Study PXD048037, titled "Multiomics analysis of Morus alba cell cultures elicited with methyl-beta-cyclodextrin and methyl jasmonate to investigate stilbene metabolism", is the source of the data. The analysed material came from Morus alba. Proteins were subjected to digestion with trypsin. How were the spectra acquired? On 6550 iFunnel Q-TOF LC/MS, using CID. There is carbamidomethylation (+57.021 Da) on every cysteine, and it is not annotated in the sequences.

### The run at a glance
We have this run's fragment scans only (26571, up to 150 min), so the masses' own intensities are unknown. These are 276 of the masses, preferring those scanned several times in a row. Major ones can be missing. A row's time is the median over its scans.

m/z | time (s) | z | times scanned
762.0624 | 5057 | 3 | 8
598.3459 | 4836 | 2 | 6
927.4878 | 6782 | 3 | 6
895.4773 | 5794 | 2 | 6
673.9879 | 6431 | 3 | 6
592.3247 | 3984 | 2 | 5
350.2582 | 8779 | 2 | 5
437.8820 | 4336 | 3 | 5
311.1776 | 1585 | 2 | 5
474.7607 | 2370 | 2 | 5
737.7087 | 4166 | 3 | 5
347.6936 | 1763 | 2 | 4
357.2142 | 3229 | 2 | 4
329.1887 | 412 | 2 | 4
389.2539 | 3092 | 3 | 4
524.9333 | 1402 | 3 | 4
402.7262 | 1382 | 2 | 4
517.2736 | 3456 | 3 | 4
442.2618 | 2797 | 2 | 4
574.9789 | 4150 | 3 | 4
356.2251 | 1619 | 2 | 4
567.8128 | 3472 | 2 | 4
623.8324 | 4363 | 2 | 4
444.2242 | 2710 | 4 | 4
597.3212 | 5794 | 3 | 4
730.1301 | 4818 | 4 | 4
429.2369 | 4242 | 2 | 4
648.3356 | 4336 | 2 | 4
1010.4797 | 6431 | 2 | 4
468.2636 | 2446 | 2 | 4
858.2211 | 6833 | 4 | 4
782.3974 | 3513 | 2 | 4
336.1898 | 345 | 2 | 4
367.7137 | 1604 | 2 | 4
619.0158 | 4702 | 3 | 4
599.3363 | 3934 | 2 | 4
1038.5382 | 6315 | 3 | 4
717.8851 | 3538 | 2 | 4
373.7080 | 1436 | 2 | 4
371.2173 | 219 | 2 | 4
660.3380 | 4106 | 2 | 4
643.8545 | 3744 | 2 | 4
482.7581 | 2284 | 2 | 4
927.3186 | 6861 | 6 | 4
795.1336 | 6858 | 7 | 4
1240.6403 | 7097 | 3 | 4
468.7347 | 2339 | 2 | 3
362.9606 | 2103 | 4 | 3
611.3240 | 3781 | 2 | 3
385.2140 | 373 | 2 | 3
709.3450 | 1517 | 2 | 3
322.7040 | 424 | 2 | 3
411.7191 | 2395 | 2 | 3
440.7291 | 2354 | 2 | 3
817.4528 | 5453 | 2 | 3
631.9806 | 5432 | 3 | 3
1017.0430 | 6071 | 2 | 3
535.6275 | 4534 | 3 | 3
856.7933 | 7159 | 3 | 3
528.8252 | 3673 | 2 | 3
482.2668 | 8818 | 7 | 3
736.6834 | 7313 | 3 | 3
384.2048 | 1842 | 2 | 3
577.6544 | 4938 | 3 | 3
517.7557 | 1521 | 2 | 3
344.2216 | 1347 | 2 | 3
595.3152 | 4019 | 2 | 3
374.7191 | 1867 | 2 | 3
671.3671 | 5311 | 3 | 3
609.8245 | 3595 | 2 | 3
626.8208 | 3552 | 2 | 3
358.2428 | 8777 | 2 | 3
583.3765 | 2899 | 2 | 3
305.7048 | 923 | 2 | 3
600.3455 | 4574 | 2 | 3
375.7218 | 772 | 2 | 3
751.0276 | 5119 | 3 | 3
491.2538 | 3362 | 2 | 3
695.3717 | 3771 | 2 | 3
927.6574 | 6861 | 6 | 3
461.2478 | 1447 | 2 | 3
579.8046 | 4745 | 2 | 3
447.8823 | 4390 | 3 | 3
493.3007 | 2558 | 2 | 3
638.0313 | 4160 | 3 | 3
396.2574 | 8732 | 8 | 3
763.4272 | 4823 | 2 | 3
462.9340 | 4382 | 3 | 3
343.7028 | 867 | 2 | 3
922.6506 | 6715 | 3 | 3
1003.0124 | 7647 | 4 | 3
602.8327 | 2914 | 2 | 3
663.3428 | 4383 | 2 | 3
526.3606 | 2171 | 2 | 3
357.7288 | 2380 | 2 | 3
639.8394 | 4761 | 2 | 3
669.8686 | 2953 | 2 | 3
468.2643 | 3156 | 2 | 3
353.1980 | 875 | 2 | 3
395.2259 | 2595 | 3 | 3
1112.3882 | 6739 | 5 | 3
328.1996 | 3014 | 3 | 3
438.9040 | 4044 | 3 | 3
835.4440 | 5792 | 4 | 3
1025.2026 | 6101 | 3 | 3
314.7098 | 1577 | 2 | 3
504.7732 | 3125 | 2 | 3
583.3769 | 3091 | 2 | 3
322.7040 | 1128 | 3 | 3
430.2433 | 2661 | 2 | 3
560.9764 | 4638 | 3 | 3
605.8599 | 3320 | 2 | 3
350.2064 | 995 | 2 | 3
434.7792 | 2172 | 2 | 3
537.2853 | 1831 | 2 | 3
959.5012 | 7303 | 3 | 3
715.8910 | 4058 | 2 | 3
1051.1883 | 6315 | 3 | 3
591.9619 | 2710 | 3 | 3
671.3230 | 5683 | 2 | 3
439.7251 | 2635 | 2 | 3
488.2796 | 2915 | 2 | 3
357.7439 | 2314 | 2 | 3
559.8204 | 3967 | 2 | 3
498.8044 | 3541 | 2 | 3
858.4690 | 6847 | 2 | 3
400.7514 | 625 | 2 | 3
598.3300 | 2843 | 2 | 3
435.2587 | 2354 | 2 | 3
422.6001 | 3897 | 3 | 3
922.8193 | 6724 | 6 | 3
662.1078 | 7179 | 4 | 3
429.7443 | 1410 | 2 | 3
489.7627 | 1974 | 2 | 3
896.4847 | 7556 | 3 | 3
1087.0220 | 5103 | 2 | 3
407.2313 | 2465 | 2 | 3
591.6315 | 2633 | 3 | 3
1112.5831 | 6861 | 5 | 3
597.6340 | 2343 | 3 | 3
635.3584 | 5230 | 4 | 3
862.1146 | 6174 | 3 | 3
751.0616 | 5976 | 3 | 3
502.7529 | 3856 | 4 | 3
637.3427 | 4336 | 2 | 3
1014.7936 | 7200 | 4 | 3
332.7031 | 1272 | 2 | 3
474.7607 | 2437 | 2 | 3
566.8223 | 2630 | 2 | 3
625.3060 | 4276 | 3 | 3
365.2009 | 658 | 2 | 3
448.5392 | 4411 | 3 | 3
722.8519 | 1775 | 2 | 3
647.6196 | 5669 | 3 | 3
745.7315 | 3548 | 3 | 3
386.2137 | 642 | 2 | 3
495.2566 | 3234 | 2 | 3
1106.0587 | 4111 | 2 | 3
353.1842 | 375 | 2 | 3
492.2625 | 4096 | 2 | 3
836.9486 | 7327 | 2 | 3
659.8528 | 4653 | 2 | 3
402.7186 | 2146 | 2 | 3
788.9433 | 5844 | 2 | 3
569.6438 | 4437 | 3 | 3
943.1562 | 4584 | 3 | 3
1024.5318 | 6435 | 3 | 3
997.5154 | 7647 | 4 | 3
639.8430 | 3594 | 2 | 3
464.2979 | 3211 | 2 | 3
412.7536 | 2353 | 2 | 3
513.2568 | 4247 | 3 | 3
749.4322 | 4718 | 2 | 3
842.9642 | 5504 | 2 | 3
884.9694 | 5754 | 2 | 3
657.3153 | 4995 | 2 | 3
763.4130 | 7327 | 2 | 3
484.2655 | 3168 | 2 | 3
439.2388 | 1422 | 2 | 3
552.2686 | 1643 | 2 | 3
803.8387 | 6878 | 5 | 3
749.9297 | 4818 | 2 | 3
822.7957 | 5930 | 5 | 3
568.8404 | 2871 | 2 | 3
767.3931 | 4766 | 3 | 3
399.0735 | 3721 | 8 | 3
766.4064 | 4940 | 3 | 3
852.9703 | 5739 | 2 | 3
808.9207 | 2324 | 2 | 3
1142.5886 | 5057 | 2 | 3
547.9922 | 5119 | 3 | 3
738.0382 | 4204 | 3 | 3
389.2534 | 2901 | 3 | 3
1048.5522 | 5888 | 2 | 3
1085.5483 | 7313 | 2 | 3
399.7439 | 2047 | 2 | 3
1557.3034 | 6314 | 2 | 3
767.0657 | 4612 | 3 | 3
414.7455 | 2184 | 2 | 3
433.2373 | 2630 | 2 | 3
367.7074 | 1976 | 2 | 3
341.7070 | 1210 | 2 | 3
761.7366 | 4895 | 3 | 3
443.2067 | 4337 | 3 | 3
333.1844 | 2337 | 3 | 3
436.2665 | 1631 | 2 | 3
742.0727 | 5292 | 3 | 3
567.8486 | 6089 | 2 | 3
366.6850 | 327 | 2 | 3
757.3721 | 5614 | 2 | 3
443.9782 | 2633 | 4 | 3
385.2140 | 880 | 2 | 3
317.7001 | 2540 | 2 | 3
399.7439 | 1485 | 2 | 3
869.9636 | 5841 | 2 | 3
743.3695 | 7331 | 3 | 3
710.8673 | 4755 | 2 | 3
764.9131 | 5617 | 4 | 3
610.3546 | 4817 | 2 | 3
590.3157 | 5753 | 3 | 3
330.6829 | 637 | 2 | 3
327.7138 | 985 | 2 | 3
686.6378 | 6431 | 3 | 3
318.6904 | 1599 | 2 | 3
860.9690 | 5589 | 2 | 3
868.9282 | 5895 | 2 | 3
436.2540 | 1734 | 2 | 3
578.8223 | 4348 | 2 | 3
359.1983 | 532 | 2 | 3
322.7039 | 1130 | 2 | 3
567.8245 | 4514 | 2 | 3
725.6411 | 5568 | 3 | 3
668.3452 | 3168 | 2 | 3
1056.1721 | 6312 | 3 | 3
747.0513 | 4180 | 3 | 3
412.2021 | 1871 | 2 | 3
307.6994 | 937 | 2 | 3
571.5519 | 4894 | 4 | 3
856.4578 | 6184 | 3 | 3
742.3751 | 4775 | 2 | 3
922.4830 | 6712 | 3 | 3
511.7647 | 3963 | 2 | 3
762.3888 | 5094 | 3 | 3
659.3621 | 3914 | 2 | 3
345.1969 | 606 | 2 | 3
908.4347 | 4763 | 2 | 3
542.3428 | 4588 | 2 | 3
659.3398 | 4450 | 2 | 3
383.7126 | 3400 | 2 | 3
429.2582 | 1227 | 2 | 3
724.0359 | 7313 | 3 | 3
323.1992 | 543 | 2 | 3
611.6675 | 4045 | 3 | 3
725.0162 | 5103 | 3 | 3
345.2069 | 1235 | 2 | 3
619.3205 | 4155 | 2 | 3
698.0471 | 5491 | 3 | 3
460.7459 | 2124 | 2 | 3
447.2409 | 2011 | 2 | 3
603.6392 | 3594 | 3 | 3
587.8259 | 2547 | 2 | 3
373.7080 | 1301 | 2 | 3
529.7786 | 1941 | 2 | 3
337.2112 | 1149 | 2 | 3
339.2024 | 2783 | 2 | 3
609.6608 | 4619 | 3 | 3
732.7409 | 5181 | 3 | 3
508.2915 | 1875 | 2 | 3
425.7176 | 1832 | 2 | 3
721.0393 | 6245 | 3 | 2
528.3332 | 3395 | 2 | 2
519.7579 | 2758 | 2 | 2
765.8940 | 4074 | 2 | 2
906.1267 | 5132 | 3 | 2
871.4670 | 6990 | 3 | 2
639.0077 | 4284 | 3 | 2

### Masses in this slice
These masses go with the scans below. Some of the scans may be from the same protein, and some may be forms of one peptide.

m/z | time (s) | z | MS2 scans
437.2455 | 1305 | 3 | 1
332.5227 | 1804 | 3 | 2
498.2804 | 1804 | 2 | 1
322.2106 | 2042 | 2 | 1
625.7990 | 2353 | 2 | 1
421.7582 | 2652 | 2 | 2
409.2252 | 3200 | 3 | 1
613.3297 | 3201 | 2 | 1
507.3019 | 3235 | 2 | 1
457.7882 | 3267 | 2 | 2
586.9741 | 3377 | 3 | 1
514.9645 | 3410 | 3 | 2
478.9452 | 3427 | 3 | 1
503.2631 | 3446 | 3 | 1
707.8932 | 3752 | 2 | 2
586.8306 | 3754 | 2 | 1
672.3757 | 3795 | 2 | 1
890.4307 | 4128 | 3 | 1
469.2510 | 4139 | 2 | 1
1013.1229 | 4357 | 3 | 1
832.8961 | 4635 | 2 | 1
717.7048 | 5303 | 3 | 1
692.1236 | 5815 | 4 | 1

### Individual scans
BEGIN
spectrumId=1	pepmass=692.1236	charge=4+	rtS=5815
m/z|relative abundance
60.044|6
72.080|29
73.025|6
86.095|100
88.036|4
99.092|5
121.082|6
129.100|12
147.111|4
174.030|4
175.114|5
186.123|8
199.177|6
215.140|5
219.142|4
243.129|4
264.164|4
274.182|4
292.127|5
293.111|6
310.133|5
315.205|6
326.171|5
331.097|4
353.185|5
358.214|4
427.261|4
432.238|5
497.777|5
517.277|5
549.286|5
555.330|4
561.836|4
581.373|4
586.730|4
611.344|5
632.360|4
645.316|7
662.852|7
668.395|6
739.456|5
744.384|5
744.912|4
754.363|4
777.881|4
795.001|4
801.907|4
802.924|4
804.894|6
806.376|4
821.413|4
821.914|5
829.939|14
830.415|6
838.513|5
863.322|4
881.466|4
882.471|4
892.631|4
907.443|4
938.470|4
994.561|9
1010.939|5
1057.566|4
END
What it could be:
* ELQGKPDLIIGNYSDGNIVASLLAHK: probable
What each peak is:
| m/z | ion |
|---|---|
| 86.095 | imm L/I |
| 72.080 | imm V |
| 829.939 | y16^2 |
| 994.561 | b9 |
| 186.123 | internal GK |
| 662.852 | y13^2 |
| 60.044 | imm S |
| 668.395 | y6 |
| 821.914 | y16-NH3^2 iso1 |
| 497.777 | b9^2 |
| 838.513 | y8 |
| 326.171 | internal PDL |
| 353.185 | b3-H2O |
| 744.384 | y14^2 |
| 215.140 | a2 |
| 739.456 | y7 |
| 432.238 | b8-H2O^2 |
| 821.413 | y16-NH3^2 |
| 147.111 | y1 |
| 882.471 | b8 iso1 |
| 243.129 | b2 |
| 427.261 | internal LQGK |
| 581.373 | y5 |
| 881.466 | b8 |
| 561.836 | y11^2 |

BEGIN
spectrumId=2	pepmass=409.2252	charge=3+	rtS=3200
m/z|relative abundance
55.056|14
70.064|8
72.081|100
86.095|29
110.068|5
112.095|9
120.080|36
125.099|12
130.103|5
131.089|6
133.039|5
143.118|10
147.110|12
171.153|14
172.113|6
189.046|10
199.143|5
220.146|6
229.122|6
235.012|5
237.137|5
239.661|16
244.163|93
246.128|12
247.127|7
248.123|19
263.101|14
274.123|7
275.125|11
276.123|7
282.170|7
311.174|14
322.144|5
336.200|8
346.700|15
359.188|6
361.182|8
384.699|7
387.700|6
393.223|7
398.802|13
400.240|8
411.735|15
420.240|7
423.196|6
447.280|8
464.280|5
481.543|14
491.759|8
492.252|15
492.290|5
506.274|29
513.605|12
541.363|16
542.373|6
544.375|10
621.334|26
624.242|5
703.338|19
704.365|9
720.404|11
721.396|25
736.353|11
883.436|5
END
What it could be:
* VVHGIDVFDPK: secure
What each peak is:
| m/z | ion |
|---|---|
| 72.081 | imm V |
| 244.163 | y2 |
| 120.080 | imm F |
| 86.095 | imm L/I |
| 621.334 | b6 |
| 703.338 | y6-NH3 |
| 311.174 | b6^2 |
| 263.101 | internal FD |
| 720.404 | b7 |
| 70.064 | imm P |
| 491.759 | b9^2 |
| 336.200 | b3 |
| 393.223 | b4 |
| 359.188 | y3 |
| 423.196 | internal HGID |
| 199.143 | b2 |

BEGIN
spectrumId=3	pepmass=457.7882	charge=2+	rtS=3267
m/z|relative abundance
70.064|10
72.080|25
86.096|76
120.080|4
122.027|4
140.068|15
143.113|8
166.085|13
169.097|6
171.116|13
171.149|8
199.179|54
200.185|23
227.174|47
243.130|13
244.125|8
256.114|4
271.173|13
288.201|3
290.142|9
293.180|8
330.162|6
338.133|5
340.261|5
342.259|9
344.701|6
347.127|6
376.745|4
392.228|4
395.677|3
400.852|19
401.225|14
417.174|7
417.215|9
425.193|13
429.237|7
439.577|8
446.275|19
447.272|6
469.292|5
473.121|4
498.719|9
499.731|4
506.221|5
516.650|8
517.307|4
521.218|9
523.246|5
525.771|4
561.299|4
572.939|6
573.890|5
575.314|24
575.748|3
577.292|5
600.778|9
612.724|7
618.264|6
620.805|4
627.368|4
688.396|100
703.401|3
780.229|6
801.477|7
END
What it could be:
* ILLESAIR: uncertain
* ILIESAIR: uncertain
The sequence fits with Ile and with Leu.
What each peak is, taking the likeliest candidate:
| m/z | ion |
|---|---|
| 688.396 | y6 |
| 86.096 | imm L/I |
| 199.179 | a2 |
| 227.174 | b2 |
| 575.314 | y5 |
| 446.275 | y4 |
| 271.173 | y2-NH3 |
| 429.237 | y4-NH3 |
| 801.477 | y7 |
| 330.162 | internal LES |
| 344.701 | y6^2 |
| 340.261 | b3 |
| 469.292 | b4 |
| 627.368 | b6 |
| 288.201 | y2 |

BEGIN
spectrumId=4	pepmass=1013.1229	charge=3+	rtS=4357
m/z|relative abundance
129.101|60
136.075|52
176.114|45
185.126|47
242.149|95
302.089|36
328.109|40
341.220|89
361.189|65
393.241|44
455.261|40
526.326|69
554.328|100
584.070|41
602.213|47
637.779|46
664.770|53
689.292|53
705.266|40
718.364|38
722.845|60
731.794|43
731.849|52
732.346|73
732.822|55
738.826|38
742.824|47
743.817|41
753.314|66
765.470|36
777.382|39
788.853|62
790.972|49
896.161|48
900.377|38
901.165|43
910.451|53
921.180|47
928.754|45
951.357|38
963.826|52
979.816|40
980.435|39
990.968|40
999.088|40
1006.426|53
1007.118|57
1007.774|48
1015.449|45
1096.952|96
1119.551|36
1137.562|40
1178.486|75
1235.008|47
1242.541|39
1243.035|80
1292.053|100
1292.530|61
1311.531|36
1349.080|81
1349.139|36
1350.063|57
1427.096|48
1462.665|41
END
What it could be:
* LAGVNVQYYEDETAPTGTCAVCVVGGER and a sodium ion in place of a proton (+21.982 Da), position not fixed by the fragments: outside chance
What each peak is:
| m/z | ion |
|---|---|
| 1292.053 | y23^2 |
| 554.328 | b6 |
| 1096.952 | y20^2 |
| 242.149 | b3 |
| 341.220 | b4 |
| 1349.080 | y24^2 |
| 1243.035 | y22^2 iso1 |
| 1178.486 | y21^2 |
| 732.346 | y14^2 iso1 |
| 361.189 | y3 |
| 722.845 | y14-H2O^2 |
| 1007.118 | precursor-H2O^3 |
| 1006.426 | y19-H2O^2 |
| 136.075 | imm Y |
| 731.849 | y14^2 |
| 185.126 | b2 |
| 1015.449 | y19^2 |
| 1462.665 | y14 |
| 1137.562 | b10 |
| 455.261 | b5 |
| 1242.541 | y22^2 |
| 1119.551 | b10-H2O |

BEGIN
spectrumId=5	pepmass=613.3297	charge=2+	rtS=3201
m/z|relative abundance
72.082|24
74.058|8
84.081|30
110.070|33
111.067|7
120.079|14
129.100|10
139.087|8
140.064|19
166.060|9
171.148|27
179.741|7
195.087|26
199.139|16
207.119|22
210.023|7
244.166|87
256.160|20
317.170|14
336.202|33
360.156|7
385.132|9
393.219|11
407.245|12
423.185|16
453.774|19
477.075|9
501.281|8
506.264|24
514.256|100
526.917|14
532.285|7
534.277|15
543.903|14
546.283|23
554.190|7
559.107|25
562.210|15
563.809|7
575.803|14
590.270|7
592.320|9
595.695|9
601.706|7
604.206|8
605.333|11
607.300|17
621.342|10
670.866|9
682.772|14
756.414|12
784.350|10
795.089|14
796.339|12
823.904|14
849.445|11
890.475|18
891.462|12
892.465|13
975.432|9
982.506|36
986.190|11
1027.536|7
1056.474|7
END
The same neutral mass as scan 2, at another charge and at about the same time. Recurring here: scan 2's b3, b4, b6 and y2.
What it could be:
* VVHGIDVFDPK: secure
What each peak is:
| m/z | ion |
|---|---|
| 514.256 | y9^2 |
| 244.166 | y2 |
| 982.506 | b9 |
| 336.202 | b3 |
| 110.070 | imm H |
| 84.081 | imm K-NH3 |
| 171.148 | a2 |
| 195.087 | internal HG |
| 72.082 | imm V |
| 506.264 | y4 |
| 890.475 | y8 |
| 120.079 | imm F |
| 407.245 | internal VHGI |
| 605.333 | y5 |
| 393.219 | b4 |
| 849.445 | b8-H2O |
| 621.342 | b6 |
| 563.809 | y10^2 |
| 360.156 | internal FDP |
| 1027.536 | y9 |

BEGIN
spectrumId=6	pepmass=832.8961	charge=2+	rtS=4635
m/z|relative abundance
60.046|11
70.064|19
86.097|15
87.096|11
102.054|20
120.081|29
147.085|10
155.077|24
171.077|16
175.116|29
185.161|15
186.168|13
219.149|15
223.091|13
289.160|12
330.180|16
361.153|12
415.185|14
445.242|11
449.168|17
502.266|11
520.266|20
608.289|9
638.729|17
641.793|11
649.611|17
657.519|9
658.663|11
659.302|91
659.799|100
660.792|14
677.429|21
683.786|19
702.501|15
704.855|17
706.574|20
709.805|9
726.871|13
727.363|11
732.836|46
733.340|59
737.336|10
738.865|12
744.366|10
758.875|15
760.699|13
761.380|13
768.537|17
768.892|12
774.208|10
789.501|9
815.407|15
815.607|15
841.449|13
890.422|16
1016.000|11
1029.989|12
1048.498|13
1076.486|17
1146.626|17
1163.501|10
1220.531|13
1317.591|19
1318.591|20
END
What it could be:
* LSFPGSGEGPGGFWNR: secure
What each peak is:
| m/z | ion |
|---|---|
| 659.799 | y13^2 iso1 |
| 659.302 | y13^2 |
| 733.340 | y14^2 iso1 |
| 732.836 | y14^2 |
| 120.081 | imm F |
| 175.116 | y1 |
| 102.054 | imm E |
| 1318.591 | y13 iso1 |
| 70.064 | imm P |
| 1317.591 | y13 |
| 1076.486 | y10 |
| 890.422 | y8 |
| 330.180 | b3-H2O |
| 86.097 | imm L/I |
| 1220.531 | y12 |
| 289.160 | y2 |
| 502.266 | b5 |
| 445.242 | b4 |
| 1163.501 | y11 |

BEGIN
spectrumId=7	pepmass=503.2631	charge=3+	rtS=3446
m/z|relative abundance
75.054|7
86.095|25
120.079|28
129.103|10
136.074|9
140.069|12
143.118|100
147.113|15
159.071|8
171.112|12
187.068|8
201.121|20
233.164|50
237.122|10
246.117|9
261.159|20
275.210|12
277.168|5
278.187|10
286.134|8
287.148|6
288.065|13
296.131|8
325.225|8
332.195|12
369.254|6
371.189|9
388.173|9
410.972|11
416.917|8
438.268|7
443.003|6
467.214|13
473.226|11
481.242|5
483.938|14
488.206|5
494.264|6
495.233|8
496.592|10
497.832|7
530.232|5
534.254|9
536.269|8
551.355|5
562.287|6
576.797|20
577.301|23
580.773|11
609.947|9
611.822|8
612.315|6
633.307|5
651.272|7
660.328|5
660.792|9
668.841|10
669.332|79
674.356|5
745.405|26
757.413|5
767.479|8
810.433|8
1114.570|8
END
What it could be:
* GIDADNLEELYKK: secure
What each peak is:
| m/z | ion |
|---|---|
| 143.118 | a2 |
| 669.332 | y11^2 |
| 86.095 | imm L/I |
| 147.113 | y1 |
| 275.210 | y2 |
| 171.112 | b2 |
| 332.195 | y5-NH3^2 |
| 129.103 | y1-H2O |
| 136.074 | imm Y |
| 611.822 | y10^2 |
| 438.268 | y3 |
| 551.355 | y4 |
| 660.328 | y11-H2O^2 |

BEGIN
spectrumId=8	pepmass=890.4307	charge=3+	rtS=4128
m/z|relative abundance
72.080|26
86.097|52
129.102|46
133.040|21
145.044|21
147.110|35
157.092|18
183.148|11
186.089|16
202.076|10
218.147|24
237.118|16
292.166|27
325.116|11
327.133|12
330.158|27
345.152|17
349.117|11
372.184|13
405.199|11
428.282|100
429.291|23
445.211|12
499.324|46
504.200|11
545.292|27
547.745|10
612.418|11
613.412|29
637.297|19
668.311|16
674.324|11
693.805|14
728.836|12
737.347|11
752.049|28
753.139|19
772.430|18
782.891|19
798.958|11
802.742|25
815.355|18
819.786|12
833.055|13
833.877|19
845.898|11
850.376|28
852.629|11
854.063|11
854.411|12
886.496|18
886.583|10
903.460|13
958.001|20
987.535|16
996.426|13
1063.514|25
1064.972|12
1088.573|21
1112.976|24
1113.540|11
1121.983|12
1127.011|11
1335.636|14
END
What it could be:
* TYKPNMDIVSNASCTTNCLAPLAK: probable
What each peak is:
| m/z | ion |
|---|---|
| 428.282 | y4 |
| 86.097 | imm L/I |
| 499.324 | y5 |
| 129.102 | y1-H2O |
| 147.110 | y1 |
| 850.376 | b7 |
| 72.080 | imm V |
| 1112.976 | b20-NH3^2 |
| 218.147 | y2 |
| 1088.573 | y10 |
| 772.430 | y7 |
| 886.496 | y8 |
| 668.311 | y12^2 |
| 987.535 | y9 |
| 1335.636 | y12 |
| 372.184 | internal VSNA |
| 612.418 | y6 |
| 349.117 | internal SCT |

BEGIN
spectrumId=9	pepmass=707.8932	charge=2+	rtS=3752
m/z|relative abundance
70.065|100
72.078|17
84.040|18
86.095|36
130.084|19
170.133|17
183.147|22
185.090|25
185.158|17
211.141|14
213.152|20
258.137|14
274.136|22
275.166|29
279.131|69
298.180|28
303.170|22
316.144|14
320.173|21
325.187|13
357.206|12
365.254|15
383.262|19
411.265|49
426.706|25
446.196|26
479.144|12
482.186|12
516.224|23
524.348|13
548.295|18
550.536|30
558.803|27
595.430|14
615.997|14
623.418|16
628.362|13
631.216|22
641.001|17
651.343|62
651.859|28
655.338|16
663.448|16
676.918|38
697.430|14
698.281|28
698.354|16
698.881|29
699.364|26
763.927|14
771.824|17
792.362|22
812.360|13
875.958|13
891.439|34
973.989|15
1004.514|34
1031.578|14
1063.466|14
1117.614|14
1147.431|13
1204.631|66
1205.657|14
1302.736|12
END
What it could be:
* LPSILVDESSVQK: secure
What each peak is:
| m/z | ion |
|---|---|
| 70.065 | imm P |
| 1204.631 | y11 |
| 651.343 | y12^2 |
| 411.265 | b4 |
| 86.095 | imm L/I |
| 1004.514 | y9 |
| 891.439 | y8 |
| 275.166 | y2 |
| 698.881 | precursor-H2O^2 |
| 298.180 | b3 |
| 699.364 | precursor-NH3^2 |
| 185.090 | internal PS |
| 183.147 | a2 |
| 792.362 | y7 |
| 274.136 | internal SSV |
| 383.262 | a4 |
| 130.084 | y1-NH3 |
| 548.295 | y5 |
| 72.078 | imm V |
| 623.418 | b6 |
| 1117.614 | y10 |
| 211.141 | b2 |
| 524.348 | b5 |
| 357.206 | y3-NH3 |

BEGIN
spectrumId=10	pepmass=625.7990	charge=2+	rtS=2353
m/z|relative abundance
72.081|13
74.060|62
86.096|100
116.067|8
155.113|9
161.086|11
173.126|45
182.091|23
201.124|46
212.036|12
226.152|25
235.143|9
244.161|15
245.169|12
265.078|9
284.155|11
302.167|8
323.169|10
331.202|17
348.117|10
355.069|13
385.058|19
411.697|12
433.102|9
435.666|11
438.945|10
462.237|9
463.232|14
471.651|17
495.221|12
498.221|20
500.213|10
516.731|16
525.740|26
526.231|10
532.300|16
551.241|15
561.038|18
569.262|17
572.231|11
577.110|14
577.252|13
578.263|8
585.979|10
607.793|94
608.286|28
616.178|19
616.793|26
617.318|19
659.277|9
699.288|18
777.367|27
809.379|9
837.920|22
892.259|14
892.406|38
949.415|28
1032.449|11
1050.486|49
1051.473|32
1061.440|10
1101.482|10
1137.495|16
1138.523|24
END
What it could be:
* LSTGDSLDMSPK: secure
What each peak is:
| m/z | ion |
|---|---|
| 86.096 | imm L/I |
| 74.060 | imm T |
| 1050.486 | y10 |
| 201.124 | b2 |
| 173.126 | a2 |
| 892.406 | y8 |
| 949.415 | y9 |
| 777.367 | y7 |
| 525.740 | y10^2 |
| 616.793 | precursor-H2O^2 |
| 226.152 | y2-H2O |
| 569.262 | y11^2 |
| 331.202 | y3 |
| 1137.495 | y11 |
| 516.731 | y10-H2O^2 |
| 1032.449 | y10-H2O |
| 462.237 | y4 |
| 302.167 | b3 |

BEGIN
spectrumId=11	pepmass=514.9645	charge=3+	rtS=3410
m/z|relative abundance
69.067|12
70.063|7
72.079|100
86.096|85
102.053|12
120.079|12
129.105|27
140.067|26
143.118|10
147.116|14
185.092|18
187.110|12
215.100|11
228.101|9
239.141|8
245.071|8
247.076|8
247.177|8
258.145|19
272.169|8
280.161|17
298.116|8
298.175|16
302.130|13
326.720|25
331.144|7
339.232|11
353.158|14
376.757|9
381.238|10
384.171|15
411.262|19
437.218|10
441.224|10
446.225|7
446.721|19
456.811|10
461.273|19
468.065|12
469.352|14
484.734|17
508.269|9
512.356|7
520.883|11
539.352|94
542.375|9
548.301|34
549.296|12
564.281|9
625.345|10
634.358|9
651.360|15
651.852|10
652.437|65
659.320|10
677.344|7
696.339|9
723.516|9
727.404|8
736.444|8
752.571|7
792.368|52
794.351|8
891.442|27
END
Relative to scan 9, this peptide measures about 128.10 Da heavier. Recurring here: that scan's y5, y7 and y8. Moved by the same mass: that scan's b4 to 539.352 (b5 here), b5 to 652.437 (b6 here).
What it could be:
* KLPSILVDESSVQK: secure
What each peak is:
| m/z | ion |
|---|---|
| 72.079 | imm V |
| 539.352 | b5 |
| 86.096 | imm L/I |
| 652.437 | b6 |
| 792.368 | y7 |
| 548.301 | y5 |
| 891.442 | y8 |
| 326.720 | b6^2 |
| 258.145 | y2-NH3 |
| 461.273 | y4 |
| 185.092 | internal PS |
| 298.175 | internal LPS |
| 651.360 | y12^2 |
| 102.053 | imm E |
| 215.100 | internal VD |
| 437.218 | y8-H2O^2 |
| 70.063 | imm P |
| 677.344 | y6 |
| 446.225 | y8^2 |

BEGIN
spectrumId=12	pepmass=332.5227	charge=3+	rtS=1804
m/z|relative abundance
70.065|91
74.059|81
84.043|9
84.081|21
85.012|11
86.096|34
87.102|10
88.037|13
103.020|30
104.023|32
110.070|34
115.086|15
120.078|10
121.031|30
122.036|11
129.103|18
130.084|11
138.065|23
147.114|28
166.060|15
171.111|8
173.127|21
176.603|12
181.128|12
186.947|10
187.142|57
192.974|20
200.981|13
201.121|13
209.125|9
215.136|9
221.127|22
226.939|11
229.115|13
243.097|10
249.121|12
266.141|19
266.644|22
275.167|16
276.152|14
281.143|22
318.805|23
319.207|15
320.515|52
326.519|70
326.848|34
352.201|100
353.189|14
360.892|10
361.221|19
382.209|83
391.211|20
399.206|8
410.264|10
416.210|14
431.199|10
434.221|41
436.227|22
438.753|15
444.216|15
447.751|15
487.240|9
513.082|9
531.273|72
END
What it could be:
* TIHIPTGEK: secure
What each peak is:
| m/z | ion |
|---|---|
| 352.201 | b3 |
| 70.065 | imm P |
| 382.209 | y7-H2O^2 |
| 74.059 | y1^2 |
| 531.273 | y5 |
| 326.519 | precursor-H2O^3 |
| 187.142 | a2 |
| 434.221 | y4 |
| 110.070 | imm H |
| 326.848 | precursor-NH3^3 |
| 86.096 | imm L/I |
| 147.114 | y1 |
| 84.081 | imm K-NH3 |
| 391.211 | y7^2 |
| 266.141 | y5^2 |
| 438.753 | y8-H2O^2 |
| 447.751 | y8^2 |
| 416.210 | y4-H2O |
| 276.152 | y2 |
| 176.603 | b3^2 |
| 130.084 | y1-NH3 |
| 84.043 | imm E-H2O |
| 215.136 | b2 |

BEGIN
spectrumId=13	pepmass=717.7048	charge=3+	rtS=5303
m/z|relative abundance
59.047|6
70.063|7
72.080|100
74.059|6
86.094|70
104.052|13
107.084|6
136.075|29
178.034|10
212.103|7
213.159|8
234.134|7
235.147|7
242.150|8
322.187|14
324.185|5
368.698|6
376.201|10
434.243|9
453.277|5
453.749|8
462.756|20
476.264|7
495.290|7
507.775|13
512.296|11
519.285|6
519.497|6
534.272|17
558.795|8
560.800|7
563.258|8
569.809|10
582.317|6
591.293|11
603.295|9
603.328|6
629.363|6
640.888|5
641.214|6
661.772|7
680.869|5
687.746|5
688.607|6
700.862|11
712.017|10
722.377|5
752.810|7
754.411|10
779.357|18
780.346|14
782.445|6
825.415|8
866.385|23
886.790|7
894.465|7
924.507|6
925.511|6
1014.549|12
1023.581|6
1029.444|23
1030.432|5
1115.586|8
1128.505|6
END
What it could be:
* IQSLTPNIGVVYSGMGPDFR: secure
What each peak is:
| m/z | ion |
|---|---|
| 72.080 | imm V |
| 86.094 | imm L/I |
| 136.075 | imm Y |
| 1029.444 | y9 |
| 866.385 | y8 |
| 779.357 | y7 |
| 534.272 | y4 |
| 322.187 | y2 |
| 104.052 | imm M |
| 591.293 | y5 |
| 754.411 | b7 |
| 712.017 | precursor-NH3^3 |
| 242.150 | b2 |
| 212.103 | internal PN |
| 70.063 | imm P |
| 925.511 | b9 iso1 |
| 924.507 | b9 |
| 1023.581 | b10 |
| 74.059 | imm T |
| 1128.505 | y10 |

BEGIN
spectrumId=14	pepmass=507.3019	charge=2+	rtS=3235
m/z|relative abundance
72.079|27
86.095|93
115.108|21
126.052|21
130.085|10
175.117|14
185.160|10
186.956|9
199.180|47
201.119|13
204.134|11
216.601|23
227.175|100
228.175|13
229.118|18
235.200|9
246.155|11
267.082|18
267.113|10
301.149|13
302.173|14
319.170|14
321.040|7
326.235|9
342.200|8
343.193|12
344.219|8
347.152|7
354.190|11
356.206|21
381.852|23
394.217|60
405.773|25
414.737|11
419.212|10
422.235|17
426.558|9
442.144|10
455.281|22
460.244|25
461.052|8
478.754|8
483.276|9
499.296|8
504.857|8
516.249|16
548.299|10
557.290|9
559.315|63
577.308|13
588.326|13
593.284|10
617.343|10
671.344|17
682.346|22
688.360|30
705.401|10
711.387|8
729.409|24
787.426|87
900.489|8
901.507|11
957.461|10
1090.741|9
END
What it could be:
* LIVEVVDAR: secure
What each peak is:
| m/z | ion |
|---|---|
| 227.175 | b2 |
| 86.095 | imm L/I |
| 787.426 | y7 |
| 559.315 | y5 |
| 394.217 | y7^2 |
| 199.180 | a2 |
| 688.360 | y6 |
| 72.079 | imm V |
| 460.244 | y4 |
| 455.281 | b4 |
| 229.118 | internal VE |
| 671.344 | y6-NH3 |
| 175.117 | y1 |
| 246.155 | y2 |
| 342.200 | internal IVE |

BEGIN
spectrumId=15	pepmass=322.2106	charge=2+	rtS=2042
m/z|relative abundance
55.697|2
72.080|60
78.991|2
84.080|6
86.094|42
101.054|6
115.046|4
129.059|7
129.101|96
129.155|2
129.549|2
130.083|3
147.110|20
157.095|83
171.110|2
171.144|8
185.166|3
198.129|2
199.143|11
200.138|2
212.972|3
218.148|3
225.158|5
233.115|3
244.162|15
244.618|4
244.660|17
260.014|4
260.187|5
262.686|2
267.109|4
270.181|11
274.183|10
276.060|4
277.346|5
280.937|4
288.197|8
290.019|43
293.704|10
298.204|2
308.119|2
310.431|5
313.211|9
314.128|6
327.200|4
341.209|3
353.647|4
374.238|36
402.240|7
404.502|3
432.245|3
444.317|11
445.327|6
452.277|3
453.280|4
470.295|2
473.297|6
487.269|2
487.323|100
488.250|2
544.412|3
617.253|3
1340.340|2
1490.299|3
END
What it could be:
* GVLGGLK: uncertain
What each peak is:
| m/z | ion |
|---|---|
| 487.323 | y5 |
| 129.101 | a2 |
| 157.095 | b2 |
| 72.080 | imm V |
| 86.094 | imm L/I |
| 374.238 | y4 |
| 147.110 | y1 |
| 244.162 | y5^2 |
| 270.181 | b3 |
| 293.704 | y6^2 |
| 313.211 | precursor-H2O^2 |
| 84.080 | imm K-NH3 |
| 327.200 | b4 |
| 130.083 | y1-NH3 |
| 470.295 | y5-NH3 |
| 171.110 | internal LG |

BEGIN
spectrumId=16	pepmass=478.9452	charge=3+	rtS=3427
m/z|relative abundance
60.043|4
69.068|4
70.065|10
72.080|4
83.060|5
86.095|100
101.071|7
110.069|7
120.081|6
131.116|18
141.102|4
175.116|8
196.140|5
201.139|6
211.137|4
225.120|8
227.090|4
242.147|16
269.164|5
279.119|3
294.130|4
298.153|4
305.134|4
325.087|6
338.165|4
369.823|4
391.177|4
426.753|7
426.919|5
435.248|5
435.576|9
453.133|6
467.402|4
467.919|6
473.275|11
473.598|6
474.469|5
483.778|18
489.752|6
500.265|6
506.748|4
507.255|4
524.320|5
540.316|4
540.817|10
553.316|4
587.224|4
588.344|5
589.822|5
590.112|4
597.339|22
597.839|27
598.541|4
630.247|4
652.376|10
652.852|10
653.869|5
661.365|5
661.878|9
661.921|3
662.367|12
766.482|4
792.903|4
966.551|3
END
What it could be:
* IQNLNSLQHVLR: secure
What each peak is:
| m/z | ion |
|---|---|
| 86.095 | imm L/I |
| 597.839 | y10^2 iso1 |
| 597.339 | y10^2 |
| 483.778 | y8^2 |
| 242.147 | b2 |
| 473.275 | precursor-NH3^3 |
| 652.852 | y11-NH3^2 |
| 652.376 | y5 |
| 225.120 | b2-NH3 |
| 175.116 | y1 |
| 110.069 | imm H |
| 101.071 | imm Q |
| 426.753 | y7^2 |
| 661.365 | y11^2 |
| 524.320 | y4 |
| 588.344 | y10-H2O^2 |
| 540.316 | y9^2 |
| 72.080 | imm V |
| 60.043 | imm S |
| 966.551 | y8 |

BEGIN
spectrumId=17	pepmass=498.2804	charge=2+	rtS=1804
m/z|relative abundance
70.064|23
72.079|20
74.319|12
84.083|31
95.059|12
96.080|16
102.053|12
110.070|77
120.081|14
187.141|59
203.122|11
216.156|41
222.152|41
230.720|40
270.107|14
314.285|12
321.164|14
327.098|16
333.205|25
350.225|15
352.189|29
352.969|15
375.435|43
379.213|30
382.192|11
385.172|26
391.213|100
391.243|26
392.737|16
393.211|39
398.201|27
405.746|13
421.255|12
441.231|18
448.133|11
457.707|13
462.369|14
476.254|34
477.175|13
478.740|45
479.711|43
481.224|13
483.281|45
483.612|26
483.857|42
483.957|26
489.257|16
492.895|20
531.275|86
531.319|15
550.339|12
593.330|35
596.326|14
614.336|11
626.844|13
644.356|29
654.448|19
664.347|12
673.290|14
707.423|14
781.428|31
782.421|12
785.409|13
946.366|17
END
What it could be:
* TIHIPTGEK: favoured
What each peak is:
| m/z | ion |
|---|---|
| 391.213 | y7^2 |
| 531.275 | y5 |
| 110.070 | imm H |
| 187.141 | a2 |
| 781.428 | y7 |
| 644.356 | y6 |
| 385.172 | internal PTGE |
| 70.064 | imm P |

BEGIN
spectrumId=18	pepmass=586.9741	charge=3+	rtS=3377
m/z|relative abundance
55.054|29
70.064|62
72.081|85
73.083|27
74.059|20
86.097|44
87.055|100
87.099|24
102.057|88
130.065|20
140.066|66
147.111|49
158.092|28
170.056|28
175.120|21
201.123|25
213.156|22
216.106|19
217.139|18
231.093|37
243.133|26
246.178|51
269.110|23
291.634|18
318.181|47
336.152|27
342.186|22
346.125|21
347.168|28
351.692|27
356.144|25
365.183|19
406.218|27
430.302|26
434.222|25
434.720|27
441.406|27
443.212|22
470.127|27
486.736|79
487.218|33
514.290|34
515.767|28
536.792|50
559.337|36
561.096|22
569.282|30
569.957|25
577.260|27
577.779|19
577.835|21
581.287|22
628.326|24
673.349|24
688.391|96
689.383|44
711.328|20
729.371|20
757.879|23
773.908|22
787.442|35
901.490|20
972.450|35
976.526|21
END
What it could be:
* VRGWETENVEEIAVK: secure
What each peak is:
| m/z | ion |
|---|---|
| 87.055 | imm N |
| 688.391 | y6 |
| 72.081 | imm V |
| 486.736 | b8^2 |
| 246.178 | y2 |
| 147.111 | y1 |
| 86.097 | imm L/I |
| 559.337 | y5 |
| 787.442 | y7 |
| 972.450 | b8 |
| 515.767 | y9^2 |
| 430.302 | y4 |
| 628.326 | b5 |
| 581.287 | precursor-NH3^3 |
| 443.212 | internal EEIA |
| 729.371 | b6 |
| 74.059 | y1^2 |
| 901.490 | y8 |
| 365.183 | b6^2 |

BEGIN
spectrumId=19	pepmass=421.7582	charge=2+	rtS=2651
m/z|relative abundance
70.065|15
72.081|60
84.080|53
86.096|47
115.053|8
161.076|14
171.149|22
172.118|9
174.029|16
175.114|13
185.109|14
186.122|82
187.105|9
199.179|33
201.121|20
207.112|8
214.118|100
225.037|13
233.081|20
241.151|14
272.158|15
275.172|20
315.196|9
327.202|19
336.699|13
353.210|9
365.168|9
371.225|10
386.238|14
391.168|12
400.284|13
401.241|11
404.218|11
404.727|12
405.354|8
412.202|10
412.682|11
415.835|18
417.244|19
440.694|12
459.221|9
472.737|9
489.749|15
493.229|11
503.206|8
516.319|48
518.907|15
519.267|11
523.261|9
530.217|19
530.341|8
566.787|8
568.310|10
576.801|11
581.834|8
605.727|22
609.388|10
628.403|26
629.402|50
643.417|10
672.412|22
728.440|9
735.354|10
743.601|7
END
What it could be:
* NVLVLER: favoured
What each peak is:
| m/z | ion |
|---|---|
| 214.118 | b2 |
| 186.122 | a2 |
| 72.081 | imm V |
| 629.402 | y5 |
| 516.319 | y4 |
| 86.096 | imm L/I |
| 417.244 | y3 |
| 327.202 | b3 |

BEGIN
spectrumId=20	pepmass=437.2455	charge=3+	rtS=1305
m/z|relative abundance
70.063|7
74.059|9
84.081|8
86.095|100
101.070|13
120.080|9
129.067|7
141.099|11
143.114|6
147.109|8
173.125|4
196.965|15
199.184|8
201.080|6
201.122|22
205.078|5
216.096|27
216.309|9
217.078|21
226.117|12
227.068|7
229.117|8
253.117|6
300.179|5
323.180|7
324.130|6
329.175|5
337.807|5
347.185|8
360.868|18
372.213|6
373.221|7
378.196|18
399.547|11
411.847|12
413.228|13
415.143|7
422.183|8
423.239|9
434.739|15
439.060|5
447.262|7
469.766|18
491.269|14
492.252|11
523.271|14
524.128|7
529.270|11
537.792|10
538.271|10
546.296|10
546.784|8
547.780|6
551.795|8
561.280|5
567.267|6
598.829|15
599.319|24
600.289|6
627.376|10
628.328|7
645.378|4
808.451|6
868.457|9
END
What it could be:
* ISQLPK(carb)ASGTHK: uncertain
* ISQLPKASGTHK(carb): outside chance
* (carb)-ISQLPKASGTHK: outside chance
Same sequence; the site is what is uncertain.
What each peak is, taking the likeliest candidate:
| m/z | ion |
|---|---|
| 86.095 | imm L/I |
| 216.096 | internal ASG |
| 201.122 | b2 |
| 598.829 | y11^2 |
| 434.739 | b8^2 |
| 491.269 | y9^2 |
| 101.070 | imm Q |
| 399.547 | y11^3 |
| 529.270 | y5 |
| 546.296 | y10-H2O^2 |
| 74.059 | y1^2 |
| 868.457 | y8 |
| 147.109 | y1 |
| 84.081 | imm K-NH3 |
| 546.784 | y10-NH3^2 |
| 70.063 | imm P |
| 329.175 | b3 |
| 173.125 | a2 |

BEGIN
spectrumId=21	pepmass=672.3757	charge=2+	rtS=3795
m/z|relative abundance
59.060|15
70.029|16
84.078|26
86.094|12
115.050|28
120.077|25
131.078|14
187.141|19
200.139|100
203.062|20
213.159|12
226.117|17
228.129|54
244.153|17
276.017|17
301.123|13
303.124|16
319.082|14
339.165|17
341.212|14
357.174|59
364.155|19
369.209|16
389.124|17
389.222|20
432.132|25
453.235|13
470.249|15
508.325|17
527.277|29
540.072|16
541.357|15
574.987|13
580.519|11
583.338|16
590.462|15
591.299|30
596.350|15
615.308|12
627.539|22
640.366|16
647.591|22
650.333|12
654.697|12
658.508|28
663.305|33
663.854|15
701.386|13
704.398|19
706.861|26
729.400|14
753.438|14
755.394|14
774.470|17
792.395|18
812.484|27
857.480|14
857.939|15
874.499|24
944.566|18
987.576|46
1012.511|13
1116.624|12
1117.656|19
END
What it could be:
* NIEIGIIGTDKK(carb): uncertain
* NIEIGIIGTDK(carb)K: uncertain
Same sequence; the site is what is uncertain.
What each peak is, taking the likeliest candidate:
| m/z | ion |
|---|---|
| 200.139 | a2 |
| 357.174 | b3 |
| 228.129 | b2 |
| 987.576 | y9 |
| 591.299 | y5 |
| 527.277 | b5 |
| 874.499 | y8 |
| 704.398 | y6 |
| 339.165 | b3-H2O |
| 640.366 | b6 |
| 663.854 | precursor-NH3^2 |
| 470.249 | b4 |
| 857.480 | y8-NH3 |
| 753.438 | b7 |
| 453.235 | b4-NH3 |
| 1116.624 | y10 |
| 86.094 | imm L/I |

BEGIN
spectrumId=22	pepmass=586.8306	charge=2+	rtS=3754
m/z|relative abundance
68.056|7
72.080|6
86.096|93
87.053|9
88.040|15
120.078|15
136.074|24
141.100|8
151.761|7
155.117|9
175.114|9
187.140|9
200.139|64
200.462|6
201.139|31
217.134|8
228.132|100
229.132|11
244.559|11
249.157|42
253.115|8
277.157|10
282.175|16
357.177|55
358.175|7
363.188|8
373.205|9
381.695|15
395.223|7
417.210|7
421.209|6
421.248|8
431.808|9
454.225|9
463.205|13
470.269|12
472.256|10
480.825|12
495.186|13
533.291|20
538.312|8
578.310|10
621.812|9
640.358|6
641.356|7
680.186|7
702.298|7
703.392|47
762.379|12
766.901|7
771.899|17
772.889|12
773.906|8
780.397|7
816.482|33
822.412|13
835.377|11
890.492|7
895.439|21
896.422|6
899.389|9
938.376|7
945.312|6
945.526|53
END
What it could be:
* NIEIGIIGTDK: secure
What each peak is:
| m/z | ion |
|---|---|
| 228.132 | b2 |
| 86.096 | imm L/I |
| 200.139 | a2 |
| 357.177 | b3 |
| 945.526 | y9 |
| 703.392 | y7 |
| 816.482 | y8 |
| 533.291 | y5 |
| 88.040 | imm D |
| 470.269 | b4 |
| 578.310 | precursor-NH3^2 |
| 363.188 | y3 |
| 640.358 | b6 |

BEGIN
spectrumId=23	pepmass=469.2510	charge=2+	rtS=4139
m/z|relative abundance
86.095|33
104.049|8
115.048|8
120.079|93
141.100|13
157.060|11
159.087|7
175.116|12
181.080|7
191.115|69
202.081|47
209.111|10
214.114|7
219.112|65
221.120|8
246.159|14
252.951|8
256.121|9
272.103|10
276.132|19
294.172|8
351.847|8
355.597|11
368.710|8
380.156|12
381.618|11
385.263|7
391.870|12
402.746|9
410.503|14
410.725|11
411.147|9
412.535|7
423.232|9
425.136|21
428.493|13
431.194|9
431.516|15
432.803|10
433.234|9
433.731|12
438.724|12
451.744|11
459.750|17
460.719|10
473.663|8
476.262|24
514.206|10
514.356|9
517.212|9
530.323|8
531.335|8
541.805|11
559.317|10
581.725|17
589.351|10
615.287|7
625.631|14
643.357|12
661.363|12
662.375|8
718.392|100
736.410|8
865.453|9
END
What it could be:
* SNFLGMLR: favoured
What each peak is:
| m/z | ion |
|---|---|
| 120.079 | imm F |
| 202.081 | b2 |
| 86.095 | imm L/I |
| 476.262 | y4 |
| 175.116 | y1 |
| 589.351 | y5 |
| 368.710 | y6^2 |
| 736.410 | y6 |

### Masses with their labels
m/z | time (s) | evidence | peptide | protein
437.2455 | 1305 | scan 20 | ISQLPK(carb)ASGTHK (uncertain) | Adenosine kinase (W9SI26), if the peptide is right
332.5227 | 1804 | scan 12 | TIHIPTGEK | Aconitate hydratase (W9T0N0)
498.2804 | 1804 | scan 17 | TIHIPTGEK (uncertain) | Aconitate hydratase (W9T0N0), if the peptide is right
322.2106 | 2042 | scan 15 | GVLGGLK (uncertain) | Thioredoxin reductase 2 (W9RKP0), if the peptide is right
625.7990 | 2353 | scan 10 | LSTGDSLDMSPK | 5'-methylthioadenosine/S-adenosylhomocysteine nucleosidase 2 (W9R224)
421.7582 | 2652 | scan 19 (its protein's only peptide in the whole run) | NVLVLER (uncertain) | arsenate reductase (glutathione/glutaredoxin) (W9R8A9), if the peptide is right (rests on one peptide)
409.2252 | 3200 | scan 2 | VVHGIDVFDPK | Sucrose synthase (W9S3U8)
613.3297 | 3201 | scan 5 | VVHGIDVFDPK | Sucrose synthase (W9S3U8)
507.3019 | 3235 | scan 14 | LIVEVVDAR | C2 and GRAM domain-containing protein (W9QPG7)
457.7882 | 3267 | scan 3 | ILLESAIR (I or L uncertain) | Aconitate hydratase (W9T0N0)
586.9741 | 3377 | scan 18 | VRGWETENVEEIAVK | Adenosine kinase (W9SI26)
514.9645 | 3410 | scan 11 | KLPSILVDESSVQK | Proteasome subunit alpha type (W9R4F2)
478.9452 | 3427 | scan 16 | IQNLNSLQHVLR | Sucrose synthase (W9S3U8)
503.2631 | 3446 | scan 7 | GIDADNLEELYKK | 60S ribosomal protein L5 (W9RF78)
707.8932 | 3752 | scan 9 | LPSILVDESSVQK | Proteasome subunit alpha type (W9R4F2)
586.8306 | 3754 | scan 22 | NIEIGIIGTDK | Proteasome subunit alpha type (W9R4F2)
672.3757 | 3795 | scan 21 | NIEIGIIGTDKK(carb) (site uncertain) | Proteasome subunit alpha type (W9R4F2)
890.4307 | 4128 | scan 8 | TYKPNMDIVSNASCTTNCLAPLAK | Glyceraldehyde-3-phosphate dehydrogenase (W9R0D7)
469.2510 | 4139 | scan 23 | SNFLGMLR (uncertain) | C2 and GRAM domain-containing protein (W9QPG7), if the peptide is right
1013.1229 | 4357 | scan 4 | LAGVNVQYYEDETAPTGTCAVCVVGGER plus a sodium ion in place of a proton (+21.982 Da), site not determined (only a guess) | Adenosine kinase (W9SI26), if the peptide is right
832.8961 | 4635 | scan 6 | LSFPGSGEGPGGFWNR | Thioredoxin reductase 2 (W9RKP0)
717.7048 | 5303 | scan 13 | IQSLTPNIGVVYSGMGPDFR | Proteasome subunit alpha type (W9R4F2)
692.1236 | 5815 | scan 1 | ELQGKPDLIIGNYSDGNIVASLLAHK | Sucrose synthase (W9S3U8)

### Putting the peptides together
- Scans 1, 2, 5 and 16: 3 peptides of Sucrose synthase (L484_019552, W9S3U8, Morus notabilis). These scans cover residues 198-209, 401-426 and 508-518 of its 806 residues.
- Scans 3 and 12: 2 peptides of Aconitate hydratase (L484_026617, W9T0N0, Morus notabilis). These scans cover residues 105-112 and 806-814 of its 977 residues. Scan 17 may belong here too.
- Scans 9, 11, 13, 21 and 22: 5 peptides of Proteasome subunit alpha type (L484_009634, W9R4F2, Morus notabilis). These scans cover residues 51-84 and 207-218 of its 238 residues.